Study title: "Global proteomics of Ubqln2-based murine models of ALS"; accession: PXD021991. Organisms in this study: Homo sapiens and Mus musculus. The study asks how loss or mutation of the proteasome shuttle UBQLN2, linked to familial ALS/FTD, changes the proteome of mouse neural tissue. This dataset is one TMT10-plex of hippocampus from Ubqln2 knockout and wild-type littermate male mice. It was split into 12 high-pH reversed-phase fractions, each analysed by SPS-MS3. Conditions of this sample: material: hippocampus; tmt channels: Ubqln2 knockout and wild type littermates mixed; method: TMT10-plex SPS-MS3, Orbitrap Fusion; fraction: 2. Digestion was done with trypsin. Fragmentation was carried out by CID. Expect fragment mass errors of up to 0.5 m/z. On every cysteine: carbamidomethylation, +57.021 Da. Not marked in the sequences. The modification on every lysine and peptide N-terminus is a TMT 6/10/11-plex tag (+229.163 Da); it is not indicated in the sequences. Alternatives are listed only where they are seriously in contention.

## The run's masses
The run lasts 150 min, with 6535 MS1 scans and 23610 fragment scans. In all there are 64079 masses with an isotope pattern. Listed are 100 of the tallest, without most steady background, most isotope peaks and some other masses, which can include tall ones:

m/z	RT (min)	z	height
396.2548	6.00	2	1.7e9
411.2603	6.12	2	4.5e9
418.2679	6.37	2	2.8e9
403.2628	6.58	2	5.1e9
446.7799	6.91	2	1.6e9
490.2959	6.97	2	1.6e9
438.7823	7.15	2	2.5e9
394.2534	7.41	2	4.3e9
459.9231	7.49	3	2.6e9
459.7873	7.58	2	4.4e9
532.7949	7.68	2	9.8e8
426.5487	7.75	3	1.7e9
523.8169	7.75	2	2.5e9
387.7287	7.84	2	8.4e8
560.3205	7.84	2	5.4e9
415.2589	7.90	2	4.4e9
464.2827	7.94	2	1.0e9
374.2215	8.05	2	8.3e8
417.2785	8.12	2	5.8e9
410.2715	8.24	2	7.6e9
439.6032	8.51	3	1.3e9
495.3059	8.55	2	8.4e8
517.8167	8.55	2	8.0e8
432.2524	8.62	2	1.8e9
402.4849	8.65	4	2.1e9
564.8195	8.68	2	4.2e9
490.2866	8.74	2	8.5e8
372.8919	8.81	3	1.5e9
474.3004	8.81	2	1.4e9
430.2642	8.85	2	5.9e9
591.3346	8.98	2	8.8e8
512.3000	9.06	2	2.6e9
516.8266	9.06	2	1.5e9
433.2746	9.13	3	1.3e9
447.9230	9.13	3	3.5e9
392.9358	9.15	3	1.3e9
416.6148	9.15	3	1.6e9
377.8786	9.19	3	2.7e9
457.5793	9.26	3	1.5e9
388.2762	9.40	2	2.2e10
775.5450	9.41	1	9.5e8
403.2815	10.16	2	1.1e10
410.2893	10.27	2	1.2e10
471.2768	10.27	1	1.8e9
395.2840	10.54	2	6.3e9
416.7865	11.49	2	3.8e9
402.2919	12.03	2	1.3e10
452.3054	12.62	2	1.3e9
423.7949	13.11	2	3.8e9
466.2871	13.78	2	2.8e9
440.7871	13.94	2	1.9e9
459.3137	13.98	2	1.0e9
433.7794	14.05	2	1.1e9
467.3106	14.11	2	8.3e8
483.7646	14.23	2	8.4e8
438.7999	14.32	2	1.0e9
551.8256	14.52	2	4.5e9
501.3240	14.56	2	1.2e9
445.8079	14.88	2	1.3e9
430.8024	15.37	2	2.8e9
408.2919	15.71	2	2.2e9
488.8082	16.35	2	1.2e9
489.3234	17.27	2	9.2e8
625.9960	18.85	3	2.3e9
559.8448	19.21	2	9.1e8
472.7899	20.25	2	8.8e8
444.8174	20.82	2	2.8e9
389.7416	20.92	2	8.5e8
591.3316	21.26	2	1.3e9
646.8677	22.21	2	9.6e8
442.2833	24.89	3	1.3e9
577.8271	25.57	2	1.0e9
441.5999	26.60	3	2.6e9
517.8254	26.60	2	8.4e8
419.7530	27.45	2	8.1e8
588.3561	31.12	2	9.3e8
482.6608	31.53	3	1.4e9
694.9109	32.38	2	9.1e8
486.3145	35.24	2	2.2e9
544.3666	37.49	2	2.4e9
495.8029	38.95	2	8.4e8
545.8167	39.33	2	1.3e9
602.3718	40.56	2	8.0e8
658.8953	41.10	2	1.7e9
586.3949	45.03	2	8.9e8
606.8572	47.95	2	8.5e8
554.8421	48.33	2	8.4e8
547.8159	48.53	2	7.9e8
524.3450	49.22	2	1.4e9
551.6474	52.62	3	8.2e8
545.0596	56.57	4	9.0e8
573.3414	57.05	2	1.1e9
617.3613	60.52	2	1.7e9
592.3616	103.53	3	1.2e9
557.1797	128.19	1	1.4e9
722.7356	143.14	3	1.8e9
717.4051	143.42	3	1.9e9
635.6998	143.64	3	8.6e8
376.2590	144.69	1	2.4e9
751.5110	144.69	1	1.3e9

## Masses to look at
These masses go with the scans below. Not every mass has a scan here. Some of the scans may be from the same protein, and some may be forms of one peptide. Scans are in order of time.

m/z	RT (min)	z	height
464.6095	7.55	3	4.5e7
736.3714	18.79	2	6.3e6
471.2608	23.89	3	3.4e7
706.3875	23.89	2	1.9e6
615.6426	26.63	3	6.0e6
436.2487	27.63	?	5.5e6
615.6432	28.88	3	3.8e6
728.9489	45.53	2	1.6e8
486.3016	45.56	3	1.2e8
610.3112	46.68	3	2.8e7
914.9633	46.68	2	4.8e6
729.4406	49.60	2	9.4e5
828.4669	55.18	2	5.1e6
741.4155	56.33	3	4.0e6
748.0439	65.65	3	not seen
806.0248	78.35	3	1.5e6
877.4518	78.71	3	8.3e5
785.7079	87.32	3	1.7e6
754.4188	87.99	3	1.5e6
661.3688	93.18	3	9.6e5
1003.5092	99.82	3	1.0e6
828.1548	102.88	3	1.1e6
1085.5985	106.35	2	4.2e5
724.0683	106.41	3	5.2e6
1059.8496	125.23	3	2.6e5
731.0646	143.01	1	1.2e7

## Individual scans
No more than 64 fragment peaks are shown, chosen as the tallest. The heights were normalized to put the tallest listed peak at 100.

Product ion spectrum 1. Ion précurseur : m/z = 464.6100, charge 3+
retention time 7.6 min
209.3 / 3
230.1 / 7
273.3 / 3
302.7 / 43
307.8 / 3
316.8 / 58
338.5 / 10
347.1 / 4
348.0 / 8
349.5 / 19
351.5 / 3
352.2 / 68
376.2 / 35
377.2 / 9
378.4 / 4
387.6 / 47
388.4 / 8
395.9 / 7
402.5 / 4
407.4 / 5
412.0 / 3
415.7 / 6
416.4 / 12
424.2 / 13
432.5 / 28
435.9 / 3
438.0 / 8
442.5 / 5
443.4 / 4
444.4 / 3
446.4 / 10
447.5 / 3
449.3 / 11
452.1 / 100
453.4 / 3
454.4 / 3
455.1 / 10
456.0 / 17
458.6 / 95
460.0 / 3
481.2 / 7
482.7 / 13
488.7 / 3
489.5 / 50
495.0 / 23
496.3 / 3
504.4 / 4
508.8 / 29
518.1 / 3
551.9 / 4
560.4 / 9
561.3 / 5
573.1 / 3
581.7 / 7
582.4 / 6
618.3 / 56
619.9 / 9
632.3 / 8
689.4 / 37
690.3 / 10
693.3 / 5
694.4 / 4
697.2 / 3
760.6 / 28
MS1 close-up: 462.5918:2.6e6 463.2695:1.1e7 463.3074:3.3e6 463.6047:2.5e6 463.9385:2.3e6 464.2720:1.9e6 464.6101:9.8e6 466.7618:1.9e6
Top candidate: GHAHAAEIK 0.99
Source protein: Triple functional domain protein (Trio, Q0KL02)
Interpreted peaks: 376.2 y1 +K; 489.5 y2 +I; 618.3 y3 +E; 689.4 y4 +A; 760.6 y5 +A; 449.3 y6(2+) +H; 424.2 b2 +GH; 632.3 b4 +AH; 316.8 b4(2+); 352.2 b5(2+) +A; 387.6 b6(2+) +A; 452.1 b7(2+) +E; 508.8 b8(2+) +I; 458.6 parent-18(3+); 377.2 y1 13C; 690.3 y4 13C

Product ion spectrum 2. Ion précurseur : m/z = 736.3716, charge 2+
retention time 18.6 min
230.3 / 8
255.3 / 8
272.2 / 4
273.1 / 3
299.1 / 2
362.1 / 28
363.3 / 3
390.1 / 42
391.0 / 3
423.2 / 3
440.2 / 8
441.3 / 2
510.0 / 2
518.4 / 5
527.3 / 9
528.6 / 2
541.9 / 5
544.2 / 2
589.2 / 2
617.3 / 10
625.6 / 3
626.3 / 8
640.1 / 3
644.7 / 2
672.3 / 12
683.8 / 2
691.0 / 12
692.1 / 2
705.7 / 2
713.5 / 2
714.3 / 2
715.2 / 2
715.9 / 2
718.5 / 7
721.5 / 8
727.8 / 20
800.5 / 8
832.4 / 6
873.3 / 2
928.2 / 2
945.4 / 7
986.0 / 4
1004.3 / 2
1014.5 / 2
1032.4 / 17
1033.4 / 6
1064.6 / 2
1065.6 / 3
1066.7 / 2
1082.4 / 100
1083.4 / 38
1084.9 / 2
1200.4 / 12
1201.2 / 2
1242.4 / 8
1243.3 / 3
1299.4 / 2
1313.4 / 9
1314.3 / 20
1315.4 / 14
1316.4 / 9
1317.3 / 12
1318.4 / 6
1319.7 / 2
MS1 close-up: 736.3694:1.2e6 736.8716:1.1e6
Top candidate: CPGQCLSPAPR 0.99
Source protein: C-Jun-amino-terminal kinase-interacting protein 2 (Mapk8ip2, Q9ERE9)
Interpreted peaks: 272.2 y2 +PR; 440.2 y4 +PA; 527.3 y5 +S; 1082.4 y10; 541.9 y10(2+); 390.1 b1 +C; 544.2 b3 +PG; 672.3 b4 +Q; 832.4 b5 +C; 945.4 b6 +L; 1032.4 b7 +S; 1200.4 b9 +PA; 423.2 y4-17; 1065.6 y10-17; 1014.5 b7-18; 362.1 a1; 1004.3 a7; 391.0 b1 13C; 441.3 y4 13C; 1033.4 b7 13C; 1066.7 y10-17 13C; 1083.4 y10 13C

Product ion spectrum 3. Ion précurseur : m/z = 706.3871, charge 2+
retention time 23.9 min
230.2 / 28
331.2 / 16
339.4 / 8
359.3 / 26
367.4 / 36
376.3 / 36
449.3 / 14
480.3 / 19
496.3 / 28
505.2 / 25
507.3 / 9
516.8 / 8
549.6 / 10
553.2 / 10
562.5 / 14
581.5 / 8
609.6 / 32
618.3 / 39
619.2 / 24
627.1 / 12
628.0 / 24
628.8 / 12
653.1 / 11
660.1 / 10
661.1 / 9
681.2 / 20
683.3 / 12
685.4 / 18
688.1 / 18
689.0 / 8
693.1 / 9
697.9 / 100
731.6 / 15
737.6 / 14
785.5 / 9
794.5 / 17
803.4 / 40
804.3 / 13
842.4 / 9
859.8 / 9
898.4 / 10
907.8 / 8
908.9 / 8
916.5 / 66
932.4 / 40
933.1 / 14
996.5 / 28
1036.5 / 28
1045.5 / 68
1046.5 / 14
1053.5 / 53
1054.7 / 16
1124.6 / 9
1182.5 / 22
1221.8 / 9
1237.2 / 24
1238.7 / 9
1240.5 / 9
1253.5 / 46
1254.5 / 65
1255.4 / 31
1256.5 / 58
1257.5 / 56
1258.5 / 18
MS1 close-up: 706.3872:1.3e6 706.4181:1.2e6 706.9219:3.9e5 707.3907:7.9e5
Top candidate: HLEQCVQLR 0.99
Source protein: Triple functional domain protein (Trio, Q0KL02)
Interpreted peaks: 803.4 y6; 932.4 y7 +E; 1045.5 y8 +L; 367.4 b1 +H; 480.3 b2 +L; 609.6 b3 +E; 996.5 b6 +QCV; 1124.6 b7 +Q; 339.4 a1; 581.5 a3; 804.3 y6 13C; 1046.5 y8 13C

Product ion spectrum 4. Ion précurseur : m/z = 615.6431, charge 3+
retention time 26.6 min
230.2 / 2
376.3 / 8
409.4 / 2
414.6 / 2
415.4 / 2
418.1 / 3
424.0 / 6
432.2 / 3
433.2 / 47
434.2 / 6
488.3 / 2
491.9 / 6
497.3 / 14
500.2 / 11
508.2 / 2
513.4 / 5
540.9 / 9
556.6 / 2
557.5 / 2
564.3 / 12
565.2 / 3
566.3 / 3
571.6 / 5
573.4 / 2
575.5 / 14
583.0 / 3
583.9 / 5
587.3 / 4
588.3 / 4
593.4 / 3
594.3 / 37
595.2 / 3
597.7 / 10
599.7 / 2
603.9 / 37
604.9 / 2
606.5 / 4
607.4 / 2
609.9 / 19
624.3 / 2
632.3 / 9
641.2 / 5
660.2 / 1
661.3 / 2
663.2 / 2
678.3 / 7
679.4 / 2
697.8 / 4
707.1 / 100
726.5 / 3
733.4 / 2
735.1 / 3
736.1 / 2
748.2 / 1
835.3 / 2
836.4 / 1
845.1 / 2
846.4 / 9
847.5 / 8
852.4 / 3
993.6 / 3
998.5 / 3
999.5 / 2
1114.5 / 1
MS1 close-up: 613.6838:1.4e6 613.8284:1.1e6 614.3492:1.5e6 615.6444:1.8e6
Top candidate: SEGETIM[Oxidation]SSNMGK 0.99
Source protein: Coatomer subunit delta (Arcn1, Q5XJY5)
Interpreted peaks: 376.3 y1 +K; 433.2 y2 +G; 564.3 y3 +M; 678.3 y4 +N; 852.4 y6 +SS; 999.5 y7 +M[Oxidation]; 500.2 y7(2+); 733.4 b5; 846.4 b6 +I; 497.3 b7(2+) +M[Oxidation]; 540.9 b8(2+) +S; 641.2 b10(2+) +SN; 707.1 b11(2+) +M; 661.3 y4-17; 575.5 b9-18(2+); 697.8 b11-18(2+); 632.3 b4 or b10-18(2+); 609.9 parent-18(3+); 434.2 y2 13C; 565.2 y3 13C; 679.4 y4 13C

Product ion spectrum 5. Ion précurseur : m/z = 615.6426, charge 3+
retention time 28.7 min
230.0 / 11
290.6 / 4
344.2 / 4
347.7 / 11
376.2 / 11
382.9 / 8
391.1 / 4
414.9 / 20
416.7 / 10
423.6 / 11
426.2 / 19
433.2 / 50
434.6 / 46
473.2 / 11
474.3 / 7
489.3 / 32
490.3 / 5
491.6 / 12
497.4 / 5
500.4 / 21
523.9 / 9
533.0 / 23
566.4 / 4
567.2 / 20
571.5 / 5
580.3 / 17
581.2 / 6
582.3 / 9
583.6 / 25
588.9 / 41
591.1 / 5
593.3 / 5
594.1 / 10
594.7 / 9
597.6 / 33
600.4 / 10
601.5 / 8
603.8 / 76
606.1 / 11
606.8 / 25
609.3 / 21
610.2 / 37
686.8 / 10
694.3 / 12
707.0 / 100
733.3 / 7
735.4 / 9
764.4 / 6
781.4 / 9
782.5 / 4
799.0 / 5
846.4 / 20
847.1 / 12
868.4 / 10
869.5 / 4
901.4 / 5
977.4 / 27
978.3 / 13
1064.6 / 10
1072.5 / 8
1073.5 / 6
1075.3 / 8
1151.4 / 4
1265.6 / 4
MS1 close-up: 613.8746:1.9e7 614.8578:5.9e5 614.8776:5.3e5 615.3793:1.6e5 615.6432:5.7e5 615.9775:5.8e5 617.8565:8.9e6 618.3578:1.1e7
Same precursor as scan 4, but 2 min later. A modification may sit on another residue here, which would move the fragments between the two sites. Recurring here: scan 4's b5, b6, b11(2+), y1, y2 and y7(2+).
Top candidate: SEGETIMSSNM[Oxidation]GK 0.99
Source protein: Coatomer subunit delta (Arcn1, Q5XJY5)
Interpreted peaks: 376.2 y1 +K; 433.2 y2 +G; 580.3 y3 +M[Oxidation]; 290.6 y3(2+); 694.3 y4 +N; 347.7 y4(2+); 781.4 y5 +S; 391.1 y5(2+); 868.4 y6 +S; 434.6 y6(2+); 500.4 y7(2+) +M; 733.3 b5; 846.4 b6 +I; 423.6 b6(2+); 977.4 b7 +M; 489.3 b7(2+); 1064.6 b8 +S; 533.0 b8(2+); 1151.4 b9 +S; 1265.6 b10 +N; 707.0 b11(2+) +M[Oxidation]; 735.4 b12(2+) +G; 764.4 y5-17; 414.9 b6-18(2+); 523.9 b8-18(2+); 567.2 b9-18(2+); 426.2 y6-17(2+) or y6-18(2+); 581.2 y3 13C; 782.5 y5 13C; 869.5 y6 13C; 978.3 b7 13C

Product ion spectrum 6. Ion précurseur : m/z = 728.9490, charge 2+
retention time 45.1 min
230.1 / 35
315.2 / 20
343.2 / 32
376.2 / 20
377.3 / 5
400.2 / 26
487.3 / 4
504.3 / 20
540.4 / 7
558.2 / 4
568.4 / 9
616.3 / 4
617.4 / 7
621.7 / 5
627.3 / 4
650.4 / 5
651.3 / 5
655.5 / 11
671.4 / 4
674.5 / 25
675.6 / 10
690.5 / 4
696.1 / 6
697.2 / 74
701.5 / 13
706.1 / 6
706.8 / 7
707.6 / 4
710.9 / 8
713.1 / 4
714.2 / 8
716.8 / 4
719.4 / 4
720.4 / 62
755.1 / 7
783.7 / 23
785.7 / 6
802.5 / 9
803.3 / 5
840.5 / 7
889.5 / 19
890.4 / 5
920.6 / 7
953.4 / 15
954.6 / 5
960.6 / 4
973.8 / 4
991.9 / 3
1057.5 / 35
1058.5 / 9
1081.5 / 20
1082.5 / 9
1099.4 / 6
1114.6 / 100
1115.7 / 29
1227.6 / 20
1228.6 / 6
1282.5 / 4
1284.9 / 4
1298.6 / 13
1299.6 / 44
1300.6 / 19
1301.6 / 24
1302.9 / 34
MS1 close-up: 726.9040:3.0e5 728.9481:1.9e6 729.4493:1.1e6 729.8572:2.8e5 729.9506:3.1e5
Top candidate: IGPASQGLQK 0.99
Source protein: Carbonic anhydrase 2 (Ca2, P00920)
Interpreted peaks: 376.2 y1 +K; 504.3 y2 +Q; 617.4 y3 +L; 674.5 y4 +G; 802.5 y5 +Q; 889.5 y6 +S; 960.6 y7 +A; 1057.5 y8 +P; 1114.6 y9 +G; 343.2 b1 +I; 400.2 b2 +G; 568.4 b4 +PA; 655.5 b5 +S; 840.5 b7 +QG; 953.4 b8 +L; 1081.5 b9 +Q; 487.3 y2-17; 315.2 a1; 540.4 a4; 627.3 a5; 720.4 parent-18(2+); 377.3 y1 13C; 675.6 y4 13C; 803.3 y5 13C; 890.4 y6 13C; 954.6 b8 13C; 1058.5 y8 13C; 1082.5 b9 13C; 1115.7 y9 13C

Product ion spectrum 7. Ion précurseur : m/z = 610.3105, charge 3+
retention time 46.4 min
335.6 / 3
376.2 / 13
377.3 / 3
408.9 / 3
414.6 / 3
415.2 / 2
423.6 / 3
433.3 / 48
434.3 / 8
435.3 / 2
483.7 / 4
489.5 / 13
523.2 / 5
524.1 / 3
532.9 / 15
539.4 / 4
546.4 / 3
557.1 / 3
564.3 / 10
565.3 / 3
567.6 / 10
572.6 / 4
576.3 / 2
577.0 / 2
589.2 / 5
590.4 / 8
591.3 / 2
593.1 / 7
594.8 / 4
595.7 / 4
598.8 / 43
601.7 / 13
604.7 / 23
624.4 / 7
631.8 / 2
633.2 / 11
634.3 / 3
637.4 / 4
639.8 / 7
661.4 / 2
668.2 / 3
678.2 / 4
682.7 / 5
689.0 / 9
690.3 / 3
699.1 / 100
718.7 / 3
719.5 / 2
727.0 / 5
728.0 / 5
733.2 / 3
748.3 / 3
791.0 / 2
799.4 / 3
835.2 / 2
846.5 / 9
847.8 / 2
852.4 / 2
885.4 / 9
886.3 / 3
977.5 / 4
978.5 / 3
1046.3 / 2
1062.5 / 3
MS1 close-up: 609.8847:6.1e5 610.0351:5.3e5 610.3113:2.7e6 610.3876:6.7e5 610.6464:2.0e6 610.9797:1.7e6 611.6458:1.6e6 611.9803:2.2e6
Against scan 5, the neutral mass is about 16.00 Da lighter. Shared peaks include that scan's b5, b6, b7, b7(2+), b8(2+), y1 and y2. Moved by the same mass, divided by the ion's charge: scan 5's b11(2+) to 699.1, y3 to 564.3, y4 to 678.2, y6 to 852.4.
Top candidate: SEGETIMSSNMGK 0.99
Source protein: Coatomer subunit delta (Arcn1, Q5XJY5)
Interpreted peaks: 376.2 y1 +K; 433.3 y2 +G; 564.3 y3 +M; 678.2 y4 +N; 852.4 y6 +SS; 598.8 y9(2+) +TIM; 733.2 b5; 846.5 b6 +I; 977.5 b7 +M; 489.5 b7(2+); 532.9 b8(2+) +S; 633.2 b10(2+) +SN; 699.1 b11(2+) +M; 567.6 b9-18(2+); 604.7 parent-18(3+); 377.3 y1 13C; 434.3 y2 13C; 565.3 y3 13C; 978.5 b7 13C

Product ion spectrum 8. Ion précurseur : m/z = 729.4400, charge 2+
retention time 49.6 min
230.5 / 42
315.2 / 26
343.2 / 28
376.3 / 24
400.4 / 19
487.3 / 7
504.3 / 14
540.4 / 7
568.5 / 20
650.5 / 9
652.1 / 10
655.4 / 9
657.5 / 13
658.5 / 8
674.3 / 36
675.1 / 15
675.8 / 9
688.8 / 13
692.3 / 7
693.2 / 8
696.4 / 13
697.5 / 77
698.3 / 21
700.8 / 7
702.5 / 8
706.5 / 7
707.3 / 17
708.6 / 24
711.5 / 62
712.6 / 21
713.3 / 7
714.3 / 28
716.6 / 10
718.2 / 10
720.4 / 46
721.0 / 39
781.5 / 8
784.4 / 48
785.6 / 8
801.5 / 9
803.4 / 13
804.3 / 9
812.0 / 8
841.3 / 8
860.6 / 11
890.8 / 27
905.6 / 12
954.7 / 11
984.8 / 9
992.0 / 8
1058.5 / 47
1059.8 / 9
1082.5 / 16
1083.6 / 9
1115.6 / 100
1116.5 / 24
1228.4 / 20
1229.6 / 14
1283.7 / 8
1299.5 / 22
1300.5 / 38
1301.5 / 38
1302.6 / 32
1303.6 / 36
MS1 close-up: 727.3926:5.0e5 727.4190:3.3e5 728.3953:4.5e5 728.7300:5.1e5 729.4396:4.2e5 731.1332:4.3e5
Against scan 6, this peptide measures about 0.98 Da heavier. Shared peaks include that scan's b1, b2, b4, b5, y1, y2 and y4.
Top candidate: IGPASQ[Deamidated]GLQK 0.99
Source protein: Carbonic anhydrase 2 (Ca2, P00920)
Interpreted peaks: 376.3 y1 +K; 504.3 y2 +Q; 674.3 y4 +GL; 803.4 y5 +Q[Deamidated]; 1058.5 y8 +PAS; 1115.6 y9 +G; 343.2 b1 +I; 400.4 b2 +G; 568.5 b4 +PA; 655.4 b5 +S; 784.4 b6 +Q[Deamidated]; 841.3 b7 +G; 954.7 b8 +L; 1082.5 b9 +Q; 487.3 y2-17; 657.5 y4-17; 315.2 a1; 540.4 a4; 720.4 parent-18(2+); 785.6 b6 13C; 1083.6 b9 13C; 1116.5 y9 13C

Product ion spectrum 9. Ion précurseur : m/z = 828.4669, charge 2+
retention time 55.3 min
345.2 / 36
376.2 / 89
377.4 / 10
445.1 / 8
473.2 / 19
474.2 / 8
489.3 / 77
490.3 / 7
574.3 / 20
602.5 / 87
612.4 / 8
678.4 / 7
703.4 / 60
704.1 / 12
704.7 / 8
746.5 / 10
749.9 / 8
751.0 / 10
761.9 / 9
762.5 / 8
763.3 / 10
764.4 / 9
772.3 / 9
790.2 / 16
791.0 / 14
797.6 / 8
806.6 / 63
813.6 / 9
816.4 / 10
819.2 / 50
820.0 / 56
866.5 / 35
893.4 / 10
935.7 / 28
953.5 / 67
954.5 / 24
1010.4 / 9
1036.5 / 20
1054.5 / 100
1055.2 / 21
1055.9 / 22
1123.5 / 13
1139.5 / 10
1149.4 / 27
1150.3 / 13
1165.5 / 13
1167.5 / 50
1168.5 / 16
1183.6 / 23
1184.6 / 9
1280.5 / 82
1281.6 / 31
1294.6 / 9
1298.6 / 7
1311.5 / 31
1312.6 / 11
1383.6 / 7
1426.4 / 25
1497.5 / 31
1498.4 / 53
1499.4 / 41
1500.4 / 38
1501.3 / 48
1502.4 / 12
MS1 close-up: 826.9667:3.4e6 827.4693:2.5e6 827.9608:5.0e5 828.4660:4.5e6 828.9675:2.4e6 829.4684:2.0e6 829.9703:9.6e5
Top candidate: DQETSYTIIK 0.99
Source protein: Ephrin type-A receptor 5 (Epha5, Q60629)
Interpreted peaks: 376.2 y1 +K; 489.3 y2 +I; 602.5 y3 +I; 866.5 y5 +YT; 953.5 y6 +S; 1054.5 y7 +T; 1183.6 y8 +E; 1311.5 y9 +Q; 345.2 b1 +D; 473.2 b2 +Q; 790.2 b5 +ETS; 1167.5 b8 +YTI; 1280.5 b9 +I; 1165.5 y8-18; 1294.6 y9-17; 772.3 b5-18; 1149.4 b8-18; 445.1 a2; 574.3 a3; 1139.5 a8; 703.4 y4 or b4; 1036.5 y7-18 or b7-18; 819.2 parent-18(2+); 474.2 b2 13C; 490.3 y2 13C; 954.5 y6 13C; 1150.3 b8-18 13C; 1168.5 b8 13C; 1184.6 y8 13C; 1281.6 b9 13C; 1312.6 y9 13C

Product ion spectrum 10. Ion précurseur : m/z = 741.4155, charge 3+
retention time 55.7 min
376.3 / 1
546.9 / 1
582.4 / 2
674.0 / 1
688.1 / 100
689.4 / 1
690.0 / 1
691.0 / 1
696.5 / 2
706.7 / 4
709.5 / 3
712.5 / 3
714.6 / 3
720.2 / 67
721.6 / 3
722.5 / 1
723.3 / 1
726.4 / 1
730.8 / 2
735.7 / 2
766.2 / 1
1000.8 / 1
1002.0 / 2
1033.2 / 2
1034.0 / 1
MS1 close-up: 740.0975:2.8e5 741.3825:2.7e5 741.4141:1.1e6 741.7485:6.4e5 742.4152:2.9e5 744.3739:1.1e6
Top candidate: GDEVM[Oxidation]VELAENGKK 0.90
Source protein: Myosin-10 (Myh10, Q61879)
Interpreted peaks: 714.6 y9-18(2+); 735.7 parent-18(3+)

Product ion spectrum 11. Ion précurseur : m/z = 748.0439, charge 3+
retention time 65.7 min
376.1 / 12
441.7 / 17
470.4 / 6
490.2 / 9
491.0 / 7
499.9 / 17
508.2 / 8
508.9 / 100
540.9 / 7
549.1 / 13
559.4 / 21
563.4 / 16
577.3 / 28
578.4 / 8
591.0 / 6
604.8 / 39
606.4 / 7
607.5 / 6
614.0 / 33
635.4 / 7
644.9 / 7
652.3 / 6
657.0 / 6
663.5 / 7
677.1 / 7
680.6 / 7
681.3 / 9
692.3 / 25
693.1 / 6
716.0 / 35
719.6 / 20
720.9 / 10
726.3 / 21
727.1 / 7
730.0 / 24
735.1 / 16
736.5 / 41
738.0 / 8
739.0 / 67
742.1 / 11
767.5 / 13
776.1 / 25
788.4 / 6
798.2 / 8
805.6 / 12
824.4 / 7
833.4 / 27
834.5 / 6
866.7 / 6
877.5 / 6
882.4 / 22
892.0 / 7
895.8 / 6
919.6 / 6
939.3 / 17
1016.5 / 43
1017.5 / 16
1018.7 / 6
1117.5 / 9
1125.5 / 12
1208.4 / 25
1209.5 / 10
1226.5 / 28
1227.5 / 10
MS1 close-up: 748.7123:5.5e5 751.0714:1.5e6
Top candidate: LHGDDN[Deamidated]GWTPNLDSNK 0.95
Source protein: Neuropilin-2 (Nrp2, O35375)
Interpreted peaks: 376.1 y1 +K; 490.2 y2 +N; 577.3 y3 +S; 692.3 y4 +D; 805.6 y5 +L; 1016.5 y7 +PN; 508.9 y7(2+); 1117.5 y8 +T; 559.4 y8(2+); 681.3 y10(2+) +GW; 882.4 b6; 441.7 b6(2+); 939.3 b7 +G; 470.4 b7(2+); 1125.5 b8 +W; 563.4 b8(2+); 1226.5 b9 +T; 614.0 b9(2+); 719.6 b11(2+) +PN; 776.1 b12(2+) +L; 833.4 b13(2+) +D; 788.4 y5-17; 604.8 b9-18(2+); 824.4 b13-18(2+); 767.5 b5 or b12-17(2+); 742.1 parent-18(3+); 578.4 y3 13C; 693.1 y4 13C; 1017.5 y7 13C; 1227.5 b9 13C

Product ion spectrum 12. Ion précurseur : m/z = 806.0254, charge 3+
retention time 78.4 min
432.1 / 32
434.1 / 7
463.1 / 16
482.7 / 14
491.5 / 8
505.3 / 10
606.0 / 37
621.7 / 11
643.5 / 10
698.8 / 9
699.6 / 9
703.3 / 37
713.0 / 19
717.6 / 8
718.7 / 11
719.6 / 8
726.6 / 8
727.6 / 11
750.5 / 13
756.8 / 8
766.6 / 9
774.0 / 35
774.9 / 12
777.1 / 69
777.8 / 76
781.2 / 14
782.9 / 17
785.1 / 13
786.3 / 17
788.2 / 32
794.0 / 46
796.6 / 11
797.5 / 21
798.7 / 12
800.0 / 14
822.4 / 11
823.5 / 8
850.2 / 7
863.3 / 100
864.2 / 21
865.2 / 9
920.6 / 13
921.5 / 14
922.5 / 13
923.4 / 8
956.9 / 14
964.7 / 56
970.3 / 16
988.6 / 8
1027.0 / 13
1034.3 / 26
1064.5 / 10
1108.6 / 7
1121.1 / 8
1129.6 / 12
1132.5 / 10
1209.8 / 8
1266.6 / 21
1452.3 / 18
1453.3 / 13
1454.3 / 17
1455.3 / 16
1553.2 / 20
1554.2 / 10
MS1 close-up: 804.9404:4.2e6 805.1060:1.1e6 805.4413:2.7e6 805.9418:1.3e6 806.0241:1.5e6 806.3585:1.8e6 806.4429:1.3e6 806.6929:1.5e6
Top candidate: DCVVTPYSDWTPCPSSCR 0.90
Source protein: Thrombospondin type-1 domain-containing protein 7A (Thsd7a, Q69ZU6)
Interpreted peaks: 606.0 y5; 863.3 y7 +PC; 432.1 y7(2+); 482.7 y8(2+) +T; 956.9 y16(2+); 505.3 b2 +DC; 703.3 b4 +VV; 1064.5 b7 +TPY; 1266.6 b9 +SD; 726.6 b10(2+) +W; 777.8 b11(2+) +T; 786.3 b5-18; 717.6 b10-18(2+); 800.0 parent-18(3+); 864.2 y7 13C

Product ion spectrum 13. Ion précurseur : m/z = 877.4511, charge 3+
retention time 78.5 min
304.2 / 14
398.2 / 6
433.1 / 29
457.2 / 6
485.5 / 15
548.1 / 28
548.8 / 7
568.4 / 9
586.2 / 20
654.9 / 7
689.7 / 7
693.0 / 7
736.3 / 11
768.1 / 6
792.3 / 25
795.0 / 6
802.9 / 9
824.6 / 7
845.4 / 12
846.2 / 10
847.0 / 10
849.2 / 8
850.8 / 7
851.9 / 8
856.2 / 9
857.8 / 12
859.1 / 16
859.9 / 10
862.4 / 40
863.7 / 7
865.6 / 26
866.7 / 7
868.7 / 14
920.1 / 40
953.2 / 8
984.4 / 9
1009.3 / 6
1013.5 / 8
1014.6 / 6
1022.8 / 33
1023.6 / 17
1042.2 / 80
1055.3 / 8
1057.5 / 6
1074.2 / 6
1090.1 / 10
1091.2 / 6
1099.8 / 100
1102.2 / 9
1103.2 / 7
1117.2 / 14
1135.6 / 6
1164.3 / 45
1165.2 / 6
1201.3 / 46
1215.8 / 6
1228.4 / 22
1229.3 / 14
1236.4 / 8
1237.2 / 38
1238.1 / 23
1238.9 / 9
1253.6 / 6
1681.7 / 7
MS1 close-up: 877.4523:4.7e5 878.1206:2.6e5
Top candidate: PASTPPIMASAIKDEDDEER 0.99
Source protein: SRC kinase signaling inhibitor 1 (Srcin1, Q9QWI6)
Interpreted peaks: 304.2 y2 +ER; 433.1 y3 +E; 548.1 y4 +D; 792.3 y6 +ED; 1022.8 y16(2+); 1117.2 y18(2+) +ST; 398.2 b2 +PA; 485.5 b3 +S; 586.2 b4 +T; 1253.6 b11; 862.4 b13(2+) +IK; 920.1 b14(2+) +D; 984.4 b15(2+) +E; 1042.2 b16(2+) +D; 1099.8 b17(2+) +D; 1164.3 b18(2+) +E; 1228.4 b19(2+) +E; 795.0 y12-18(2+); 568.4 b4-18; 457.2 a3; 865.6 a7

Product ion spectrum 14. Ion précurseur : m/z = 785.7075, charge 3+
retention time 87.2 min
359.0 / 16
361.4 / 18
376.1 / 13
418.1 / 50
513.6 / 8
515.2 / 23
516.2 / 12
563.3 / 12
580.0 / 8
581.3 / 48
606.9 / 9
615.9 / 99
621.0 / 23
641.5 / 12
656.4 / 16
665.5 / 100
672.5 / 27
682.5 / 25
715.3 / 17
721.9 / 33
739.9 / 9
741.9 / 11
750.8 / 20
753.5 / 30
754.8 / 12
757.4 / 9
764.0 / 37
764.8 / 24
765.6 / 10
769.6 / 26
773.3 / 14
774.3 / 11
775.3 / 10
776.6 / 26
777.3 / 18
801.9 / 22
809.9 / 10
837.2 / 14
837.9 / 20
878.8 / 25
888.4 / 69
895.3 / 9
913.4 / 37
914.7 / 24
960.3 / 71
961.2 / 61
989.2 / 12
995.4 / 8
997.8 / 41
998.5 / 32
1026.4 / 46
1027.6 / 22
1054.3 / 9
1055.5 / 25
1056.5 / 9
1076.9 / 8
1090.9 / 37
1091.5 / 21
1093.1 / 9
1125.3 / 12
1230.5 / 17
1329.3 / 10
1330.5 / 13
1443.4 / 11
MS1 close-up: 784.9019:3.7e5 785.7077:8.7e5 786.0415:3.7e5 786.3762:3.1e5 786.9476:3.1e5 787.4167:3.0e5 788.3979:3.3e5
Top candidate: EPCVSQGDGAVLCATYGWR 0.99
Source protein: Thrombospondin type-1 domain-containing protein 7A (Thsd7a, Q69ZU6)
Interpreted peaks: 361.4 y2 +WR; 418.1 y3 +G; 581.3 y4 +Y; 682.5 y5 +T; 753.5 y6 +A; 913.4 y7 +C; 1026.4 y8 +L; 513.6 y8(2+); 777.3 y14(2+); 359.0 b1 +E; 715.3 b4 +PCV; 580.0 b9(2+); 1230.5 b10 +A; 615.9 b10(2+); 665.5 b11(2+) +V; 721.9 b12(2+) +L; 801.9 b13(2+) +C; 837.9 b14(2+) +A; 888.4 b15(2+) +T; 997.8 b17(2+) +YG; 1090.9 b18(2+) +W; 895.3 y7-18; 606.9 b10-18(2+); 656.4 b11-18(2+); 878.8 b15-18(2+); 960.3 b16-18(2+); 563.3 y9(2+) or y4-18; 1027.6 y8 13C

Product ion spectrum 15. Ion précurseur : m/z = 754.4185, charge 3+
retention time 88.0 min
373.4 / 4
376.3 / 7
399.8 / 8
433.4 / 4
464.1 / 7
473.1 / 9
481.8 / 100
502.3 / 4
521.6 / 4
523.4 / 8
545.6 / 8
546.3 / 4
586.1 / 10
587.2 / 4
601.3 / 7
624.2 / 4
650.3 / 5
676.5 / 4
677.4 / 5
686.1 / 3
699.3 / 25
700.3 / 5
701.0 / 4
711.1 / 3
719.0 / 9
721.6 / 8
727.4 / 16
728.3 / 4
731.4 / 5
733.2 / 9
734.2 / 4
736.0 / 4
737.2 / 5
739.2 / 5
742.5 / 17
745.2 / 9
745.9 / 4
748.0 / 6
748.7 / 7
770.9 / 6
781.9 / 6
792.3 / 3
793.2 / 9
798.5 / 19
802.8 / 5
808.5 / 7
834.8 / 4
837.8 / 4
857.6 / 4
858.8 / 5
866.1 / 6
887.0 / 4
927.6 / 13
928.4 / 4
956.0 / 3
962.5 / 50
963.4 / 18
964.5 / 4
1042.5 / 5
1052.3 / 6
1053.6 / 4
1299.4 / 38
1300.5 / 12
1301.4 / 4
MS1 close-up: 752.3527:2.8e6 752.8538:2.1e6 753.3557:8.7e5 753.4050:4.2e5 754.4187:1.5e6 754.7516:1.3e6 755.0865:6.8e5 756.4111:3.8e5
Top candidate: ATVVVVEDEQPGPSTFK 0.99
Source protein: SWI/SNF-related matrix-associated actin-dependent regulator of chromatin subfamily A member 1 (Smarca1, Q6PGB8)
Interpreted peaks: 376.3 y1 +K; 523.4 y2 +F; 808.5 y5 +PST; 962.5 y7 +PG; 481.8 y7(2+); 781.9 y12(2+); 798.5 b6; 399.8 b6(2+); 927.6 b7 +E; 1042.5 b8 +D; 586.1 b9(2+) +E; 1299.4 b10 +Q; 727.4 b12(2+) +PG; 699.3 b5 or b11(2+); 928.4 b7 13C; 963.4 y7 13C; 1300.5 b10 13C

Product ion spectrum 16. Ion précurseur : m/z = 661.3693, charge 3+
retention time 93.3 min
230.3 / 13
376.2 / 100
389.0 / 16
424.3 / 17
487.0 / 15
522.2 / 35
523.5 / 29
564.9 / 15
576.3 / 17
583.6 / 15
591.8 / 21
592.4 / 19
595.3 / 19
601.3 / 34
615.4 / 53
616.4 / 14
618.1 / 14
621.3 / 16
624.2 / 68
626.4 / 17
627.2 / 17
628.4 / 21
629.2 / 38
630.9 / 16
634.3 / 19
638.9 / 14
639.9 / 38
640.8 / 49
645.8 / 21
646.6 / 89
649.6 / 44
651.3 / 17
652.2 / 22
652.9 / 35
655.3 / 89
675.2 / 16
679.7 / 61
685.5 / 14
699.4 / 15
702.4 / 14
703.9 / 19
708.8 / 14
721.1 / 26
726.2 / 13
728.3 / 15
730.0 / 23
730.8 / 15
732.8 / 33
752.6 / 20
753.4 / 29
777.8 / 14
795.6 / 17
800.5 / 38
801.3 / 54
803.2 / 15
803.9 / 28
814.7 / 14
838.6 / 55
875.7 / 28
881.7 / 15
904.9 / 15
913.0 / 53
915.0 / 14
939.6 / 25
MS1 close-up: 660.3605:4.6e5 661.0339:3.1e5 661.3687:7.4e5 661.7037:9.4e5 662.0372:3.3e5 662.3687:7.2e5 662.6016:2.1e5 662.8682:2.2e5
Top candidate: FRENVPAWETFK 0.99
Source protein: RNA helicase aquarius (Aqr, Q8CFQ3)
Interpreted peaks: 376.2 y1 +K; 523.5 y2 +F; 624.2 y3 +T; 753.4 y4 +E; 939.6 y5 +W; 389.0 b4(2+); 875.7 b5 +V; 487.0 b6(2+) +P; 522.2 b7(2+) +A; 615.4 b8(2+) +W; 679.7 b9(2+) +E; 730.8 b10(2+) +T; 803.9 b11(2+) or y11(2+); 655.3 parent-18(3+)

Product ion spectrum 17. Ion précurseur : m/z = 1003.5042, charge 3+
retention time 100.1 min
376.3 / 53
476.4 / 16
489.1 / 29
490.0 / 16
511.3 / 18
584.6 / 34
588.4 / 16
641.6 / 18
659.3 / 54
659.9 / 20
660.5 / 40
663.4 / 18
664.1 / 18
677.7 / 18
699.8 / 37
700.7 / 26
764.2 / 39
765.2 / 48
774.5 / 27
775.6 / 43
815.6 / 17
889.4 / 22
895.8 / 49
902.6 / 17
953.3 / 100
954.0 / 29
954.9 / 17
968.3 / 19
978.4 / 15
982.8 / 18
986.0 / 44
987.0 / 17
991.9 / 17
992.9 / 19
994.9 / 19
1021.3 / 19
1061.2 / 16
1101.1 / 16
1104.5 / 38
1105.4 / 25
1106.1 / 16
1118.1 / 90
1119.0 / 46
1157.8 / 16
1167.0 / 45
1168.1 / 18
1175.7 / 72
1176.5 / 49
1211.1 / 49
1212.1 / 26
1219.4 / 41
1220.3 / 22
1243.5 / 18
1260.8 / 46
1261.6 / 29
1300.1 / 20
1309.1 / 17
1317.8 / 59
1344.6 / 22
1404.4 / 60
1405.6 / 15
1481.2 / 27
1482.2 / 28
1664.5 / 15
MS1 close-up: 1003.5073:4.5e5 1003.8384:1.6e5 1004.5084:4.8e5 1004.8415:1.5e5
Top candidate: SIVNNGHSFNVEFDDSQDN[Deamidated]AVLK 0.98
Source protein: Carbonic anhydrase 2 (Ca2, P00920)
Interpreted peaks: 376.3 y1 +K; 489.1 y2 +L; 588.4 y3 +V; 659.3 y4 +A; 774.5 y5 +N[Deamidated]; 889.4 y6 +D; 1104.5 y8 +SQ; 1219.4 y9 +D; 986.0 y15(2+); 476.4 b7(2+); 699.8 b11(2+); 764.2 b12(2+) +E; 895.8 b14(2+) +FD; 953.3 b15(2+) +D; 1118.1 b18(2+) +SQD; 1175.7 b19(2+) +N[Deamidated]; 1211.1 b20(2+) +A; 1260.8 b21(2+) +V; 1105.4 y8 13C; 1220.3 y9 13C

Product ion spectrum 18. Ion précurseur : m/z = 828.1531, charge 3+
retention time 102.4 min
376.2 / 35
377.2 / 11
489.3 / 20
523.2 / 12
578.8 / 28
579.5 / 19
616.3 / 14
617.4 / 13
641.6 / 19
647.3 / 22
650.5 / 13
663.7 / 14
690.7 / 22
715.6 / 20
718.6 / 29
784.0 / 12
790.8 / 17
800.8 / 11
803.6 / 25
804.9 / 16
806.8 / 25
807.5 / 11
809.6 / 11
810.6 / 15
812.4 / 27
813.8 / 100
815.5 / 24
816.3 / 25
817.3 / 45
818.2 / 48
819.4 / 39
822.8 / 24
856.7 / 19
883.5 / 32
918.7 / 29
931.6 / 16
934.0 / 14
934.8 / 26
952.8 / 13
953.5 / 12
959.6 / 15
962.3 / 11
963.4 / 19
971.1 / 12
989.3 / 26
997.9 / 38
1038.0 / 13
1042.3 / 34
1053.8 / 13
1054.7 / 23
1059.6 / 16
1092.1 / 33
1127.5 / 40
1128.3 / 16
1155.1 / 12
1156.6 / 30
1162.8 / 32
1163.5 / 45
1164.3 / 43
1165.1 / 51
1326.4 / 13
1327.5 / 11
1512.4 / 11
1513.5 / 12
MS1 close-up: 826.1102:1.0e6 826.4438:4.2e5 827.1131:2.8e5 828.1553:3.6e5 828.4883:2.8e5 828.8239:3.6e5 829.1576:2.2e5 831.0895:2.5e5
Top candidate: AVSEVVRPASTPPIMASAIK 0.99
Source protein: SRC kinase signaling inhibitor 1 (Srcin1, Q9QWI6)
Interpreted peaks: 376.2 y1 +K; 489.3 y2 +I; 647.3 y4 +SA; 718.6 y5 +A; 1059.6 y8 +PIM; 1156.6 y9 +P; 578.8 y9(2+); 934.0 y16(2+); 1042.3 y18(2+) +SE; 1092.1 y19(2+) +V; 616.3 b4; 817.3 b14(2+); 883.5 b15(2+) +M; 918.7 b16(2+) +A; 997.9 b18(2+) +SA; 663.7 b11(2+) or y11-18(2+); 962.3 b17(2+) or y7; 377.2 y1 13C

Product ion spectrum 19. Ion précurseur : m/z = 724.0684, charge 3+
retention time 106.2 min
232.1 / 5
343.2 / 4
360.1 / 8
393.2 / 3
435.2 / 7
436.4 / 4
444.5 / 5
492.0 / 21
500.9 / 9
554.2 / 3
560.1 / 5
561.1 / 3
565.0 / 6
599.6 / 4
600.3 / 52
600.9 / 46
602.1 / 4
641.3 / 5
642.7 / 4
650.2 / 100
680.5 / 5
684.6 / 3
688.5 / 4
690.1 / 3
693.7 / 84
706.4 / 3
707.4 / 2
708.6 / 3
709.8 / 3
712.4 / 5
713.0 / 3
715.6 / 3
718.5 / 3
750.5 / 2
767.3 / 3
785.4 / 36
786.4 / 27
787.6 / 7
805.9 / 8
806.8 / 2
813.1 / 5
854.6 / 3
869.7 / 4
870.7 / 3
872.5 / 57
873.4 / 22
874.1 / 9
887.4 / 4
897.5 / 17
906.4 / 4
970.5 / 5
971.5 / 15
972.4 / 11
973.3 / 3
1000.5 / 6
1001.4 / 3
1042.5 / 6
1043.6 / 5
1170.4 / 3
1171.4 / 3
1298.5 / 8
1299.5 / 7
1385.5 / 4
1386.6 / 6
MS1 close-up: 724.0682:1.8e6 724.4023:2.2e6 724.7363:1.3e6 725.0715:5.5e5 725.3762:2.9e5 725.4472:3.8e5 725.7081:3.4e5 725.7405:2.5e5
Top candidate: SMPAGLTLQAVSPQSLQGR 0.99
Source protein: Pleckstrin homology domain containing, family A member 5 (Plekha5, E9Q6H8)
Interpreted peaks: 232.1 y2 +GR; 360.1 y3 +Q; 560.1 y5 +SL; 785.4 y7 +PQ; 872.5 y8 +S; 971.5 y9 +V; 1042.5 y10 +A; 887.4 b7; 1000.5 b8 +L; 500.9 b8(2+); 600.3 b10(2+) +QA; 650.2 b11(2+) +V; 693.7 b12(2+) +S; 805.9 b14(2+) +PQ; 767.3 y7-18; 873.4 y8 13C; 972.4 y9 13C; 1001.4 b8 13C

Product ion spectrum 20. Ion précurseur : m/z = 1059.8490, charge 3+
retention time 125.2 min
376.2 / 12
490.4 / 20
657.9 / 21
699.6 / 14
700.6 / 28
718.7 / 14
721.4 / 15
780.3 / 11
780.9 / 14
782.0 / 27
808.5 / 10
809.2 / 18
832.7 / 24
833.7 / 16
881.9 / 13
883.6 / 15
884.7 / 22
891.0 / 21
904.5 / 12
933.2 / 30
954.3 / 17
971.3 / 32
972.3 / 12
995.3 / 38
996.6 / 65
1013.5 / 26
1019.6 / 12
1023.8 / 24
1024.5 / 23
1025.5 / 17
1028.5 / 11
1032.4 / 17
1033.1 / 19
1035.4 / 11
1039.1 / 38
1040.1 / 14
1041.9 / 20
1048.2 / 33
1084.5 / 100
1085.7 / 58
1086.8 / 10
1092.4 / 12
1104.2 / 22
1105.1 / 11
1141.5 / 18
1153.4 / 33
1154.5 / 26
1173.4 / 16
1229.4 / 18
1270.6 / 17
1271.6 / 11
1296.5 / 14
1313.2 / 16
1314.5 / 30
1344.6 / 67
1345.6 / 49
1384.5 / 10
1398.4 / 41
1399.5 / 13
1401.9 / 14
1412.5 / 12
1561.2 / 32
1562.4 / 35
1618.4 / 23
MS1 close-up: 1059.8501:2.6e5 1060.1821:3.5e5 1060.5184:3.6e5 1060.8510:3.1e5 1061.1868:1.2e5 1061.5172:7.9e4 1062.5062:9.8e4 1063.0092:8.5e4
Top candidate: YTNLSYIGEGAYGM[Oxidation]VCSAYDNLNK 0.99
Source protein: Mitogen-activated protein kinase 1 (Mapk1, P63085)
Interpreted peaks: 376.2 y1 +K; 490.4 y2 +N; 995.3 y6; 1153.4 y8 +SA; 1412.5 y10 +VC; 809.2 y12(2+) +GM[Oxidation]; 1104.2 y18(2+); 1229.4 y20(2+) +SY; 721.4 b4; 971.3 b6 +SY; 1084.5 b7 +I; 1141.5 b8 +G; 1270.6 b9 +E; 1398.4 b11 +GA; 883.6 b14(2+) +YGM[Oxidation]; 933.2 b15(2+) +V; 1092.4 b18(2+) +CSA; 1173.4 b19(2+) +Y; 1344.6 b22(2+) +DNL; 1401.9 b23(2+) +N; 1296.5 y9-17; 780.3 y11(2+) or a5; 954.3 y15(2+) or b6-17; 972.3 b6 13C; 1154.5 y8 13C; 1271.6 b9 13C; 1399.5 b11 13C

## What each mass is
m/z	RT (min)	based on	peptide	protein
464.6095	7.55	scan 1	GHAHAAEIK	Trio
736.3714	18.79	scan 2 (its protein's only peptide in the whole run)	CPGQCLSPAPR	Mapk8ip2 (rests on one peptide)
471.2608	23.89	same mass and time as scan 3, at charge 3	HLEQCVQLR	Trio
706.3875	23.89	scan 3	HLEQCVQLR	Trio
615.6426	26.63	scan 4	SEGETIM[Oxidation]SSNMGK	Arcn1
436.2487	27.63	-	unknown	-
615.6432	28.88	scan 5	SEGETIMSSNM[Oxidation]GK	Arcn1
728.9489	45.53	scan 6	IGPASQGLQK	Ca2
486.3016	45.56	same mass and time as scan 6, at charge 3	IGPASQGLQK	Ca2
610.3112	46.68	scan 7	SEGETIMSSNMGK	Arcn1
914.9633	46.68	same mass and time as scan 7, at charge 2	SEGETIMSSNMGK	Arcn1
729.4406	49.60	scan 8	IGPASQ[Deamidated]GLQK	Ca2
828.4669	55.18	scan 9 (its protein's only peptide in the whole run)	DQETSYTIIK	Epha5 (rests on one peptide)
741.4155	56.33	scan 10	GDEVM[Oxidation]VELAENGKK	Myh10
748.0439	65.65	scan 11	LHGDDN[Deamidated]GWTPNLDSNK	Nrp2
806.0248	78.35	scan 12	DCVVTPYSDWTPCPSSCR	Thsd7a
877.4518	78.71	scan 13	PASTPPIMASAIKDEDDEER	Srcin1
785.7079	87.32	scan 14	EPCVSQGDGAVLCATYGWR	Thsd7a
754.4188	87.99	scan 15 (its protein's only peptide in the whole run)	ATVVVVEDEQPGPSTFK	Smarca1 (rests on one peptide)
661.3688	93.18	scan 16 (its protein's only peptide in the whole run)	FRENVPAWETFK	Aqr (rests on one peptide)
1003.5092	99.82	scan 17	SIVNNGHSFNVEFDDSQDN[Deamidated]AVLK	Ca2
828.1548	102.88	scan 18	AVSEVVRPASTPPIMASAIK	Srcin1
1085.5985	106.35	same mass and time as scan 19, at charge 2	SMPAGLTLQAVSPQSLQGR	Plekha5
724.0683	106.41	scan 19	SMPAGLTLQAVSPQSLQGR	Plekha5
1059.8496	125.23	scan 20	YTNLSYIGEGAYGM[Oxidation]VCSAYDNLNK	Mapk1
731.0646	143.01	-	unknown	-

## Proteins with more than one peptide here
- Scans 1 and 3: 2 peptides of Triple functional domain protein (Trio, Q0KL02). These scans cover residues 902-910 and 1210-1218 of its 3102 residues.
- Scans 6, 8 and 17: 2 peptides of Carbonic anhydrase 2 (Ca2, P00920). These scans cover residues 58-80 and 149-158 of its 260 residues.
- Scans 12 and 14: 2 peptides of Thrombospondin type-1 domain-containing protein 7A (Thsd7a, Q69ZU6). These scans cover residues 399-417 and 760-777 of its 1645 residues.
- Scans 13 and 18: 2 peptides of SRC kinase signaling inhibitor 1 (Srcin1, Q9QWI6). These scans cover residues 1125-1151 of its 1250 residues.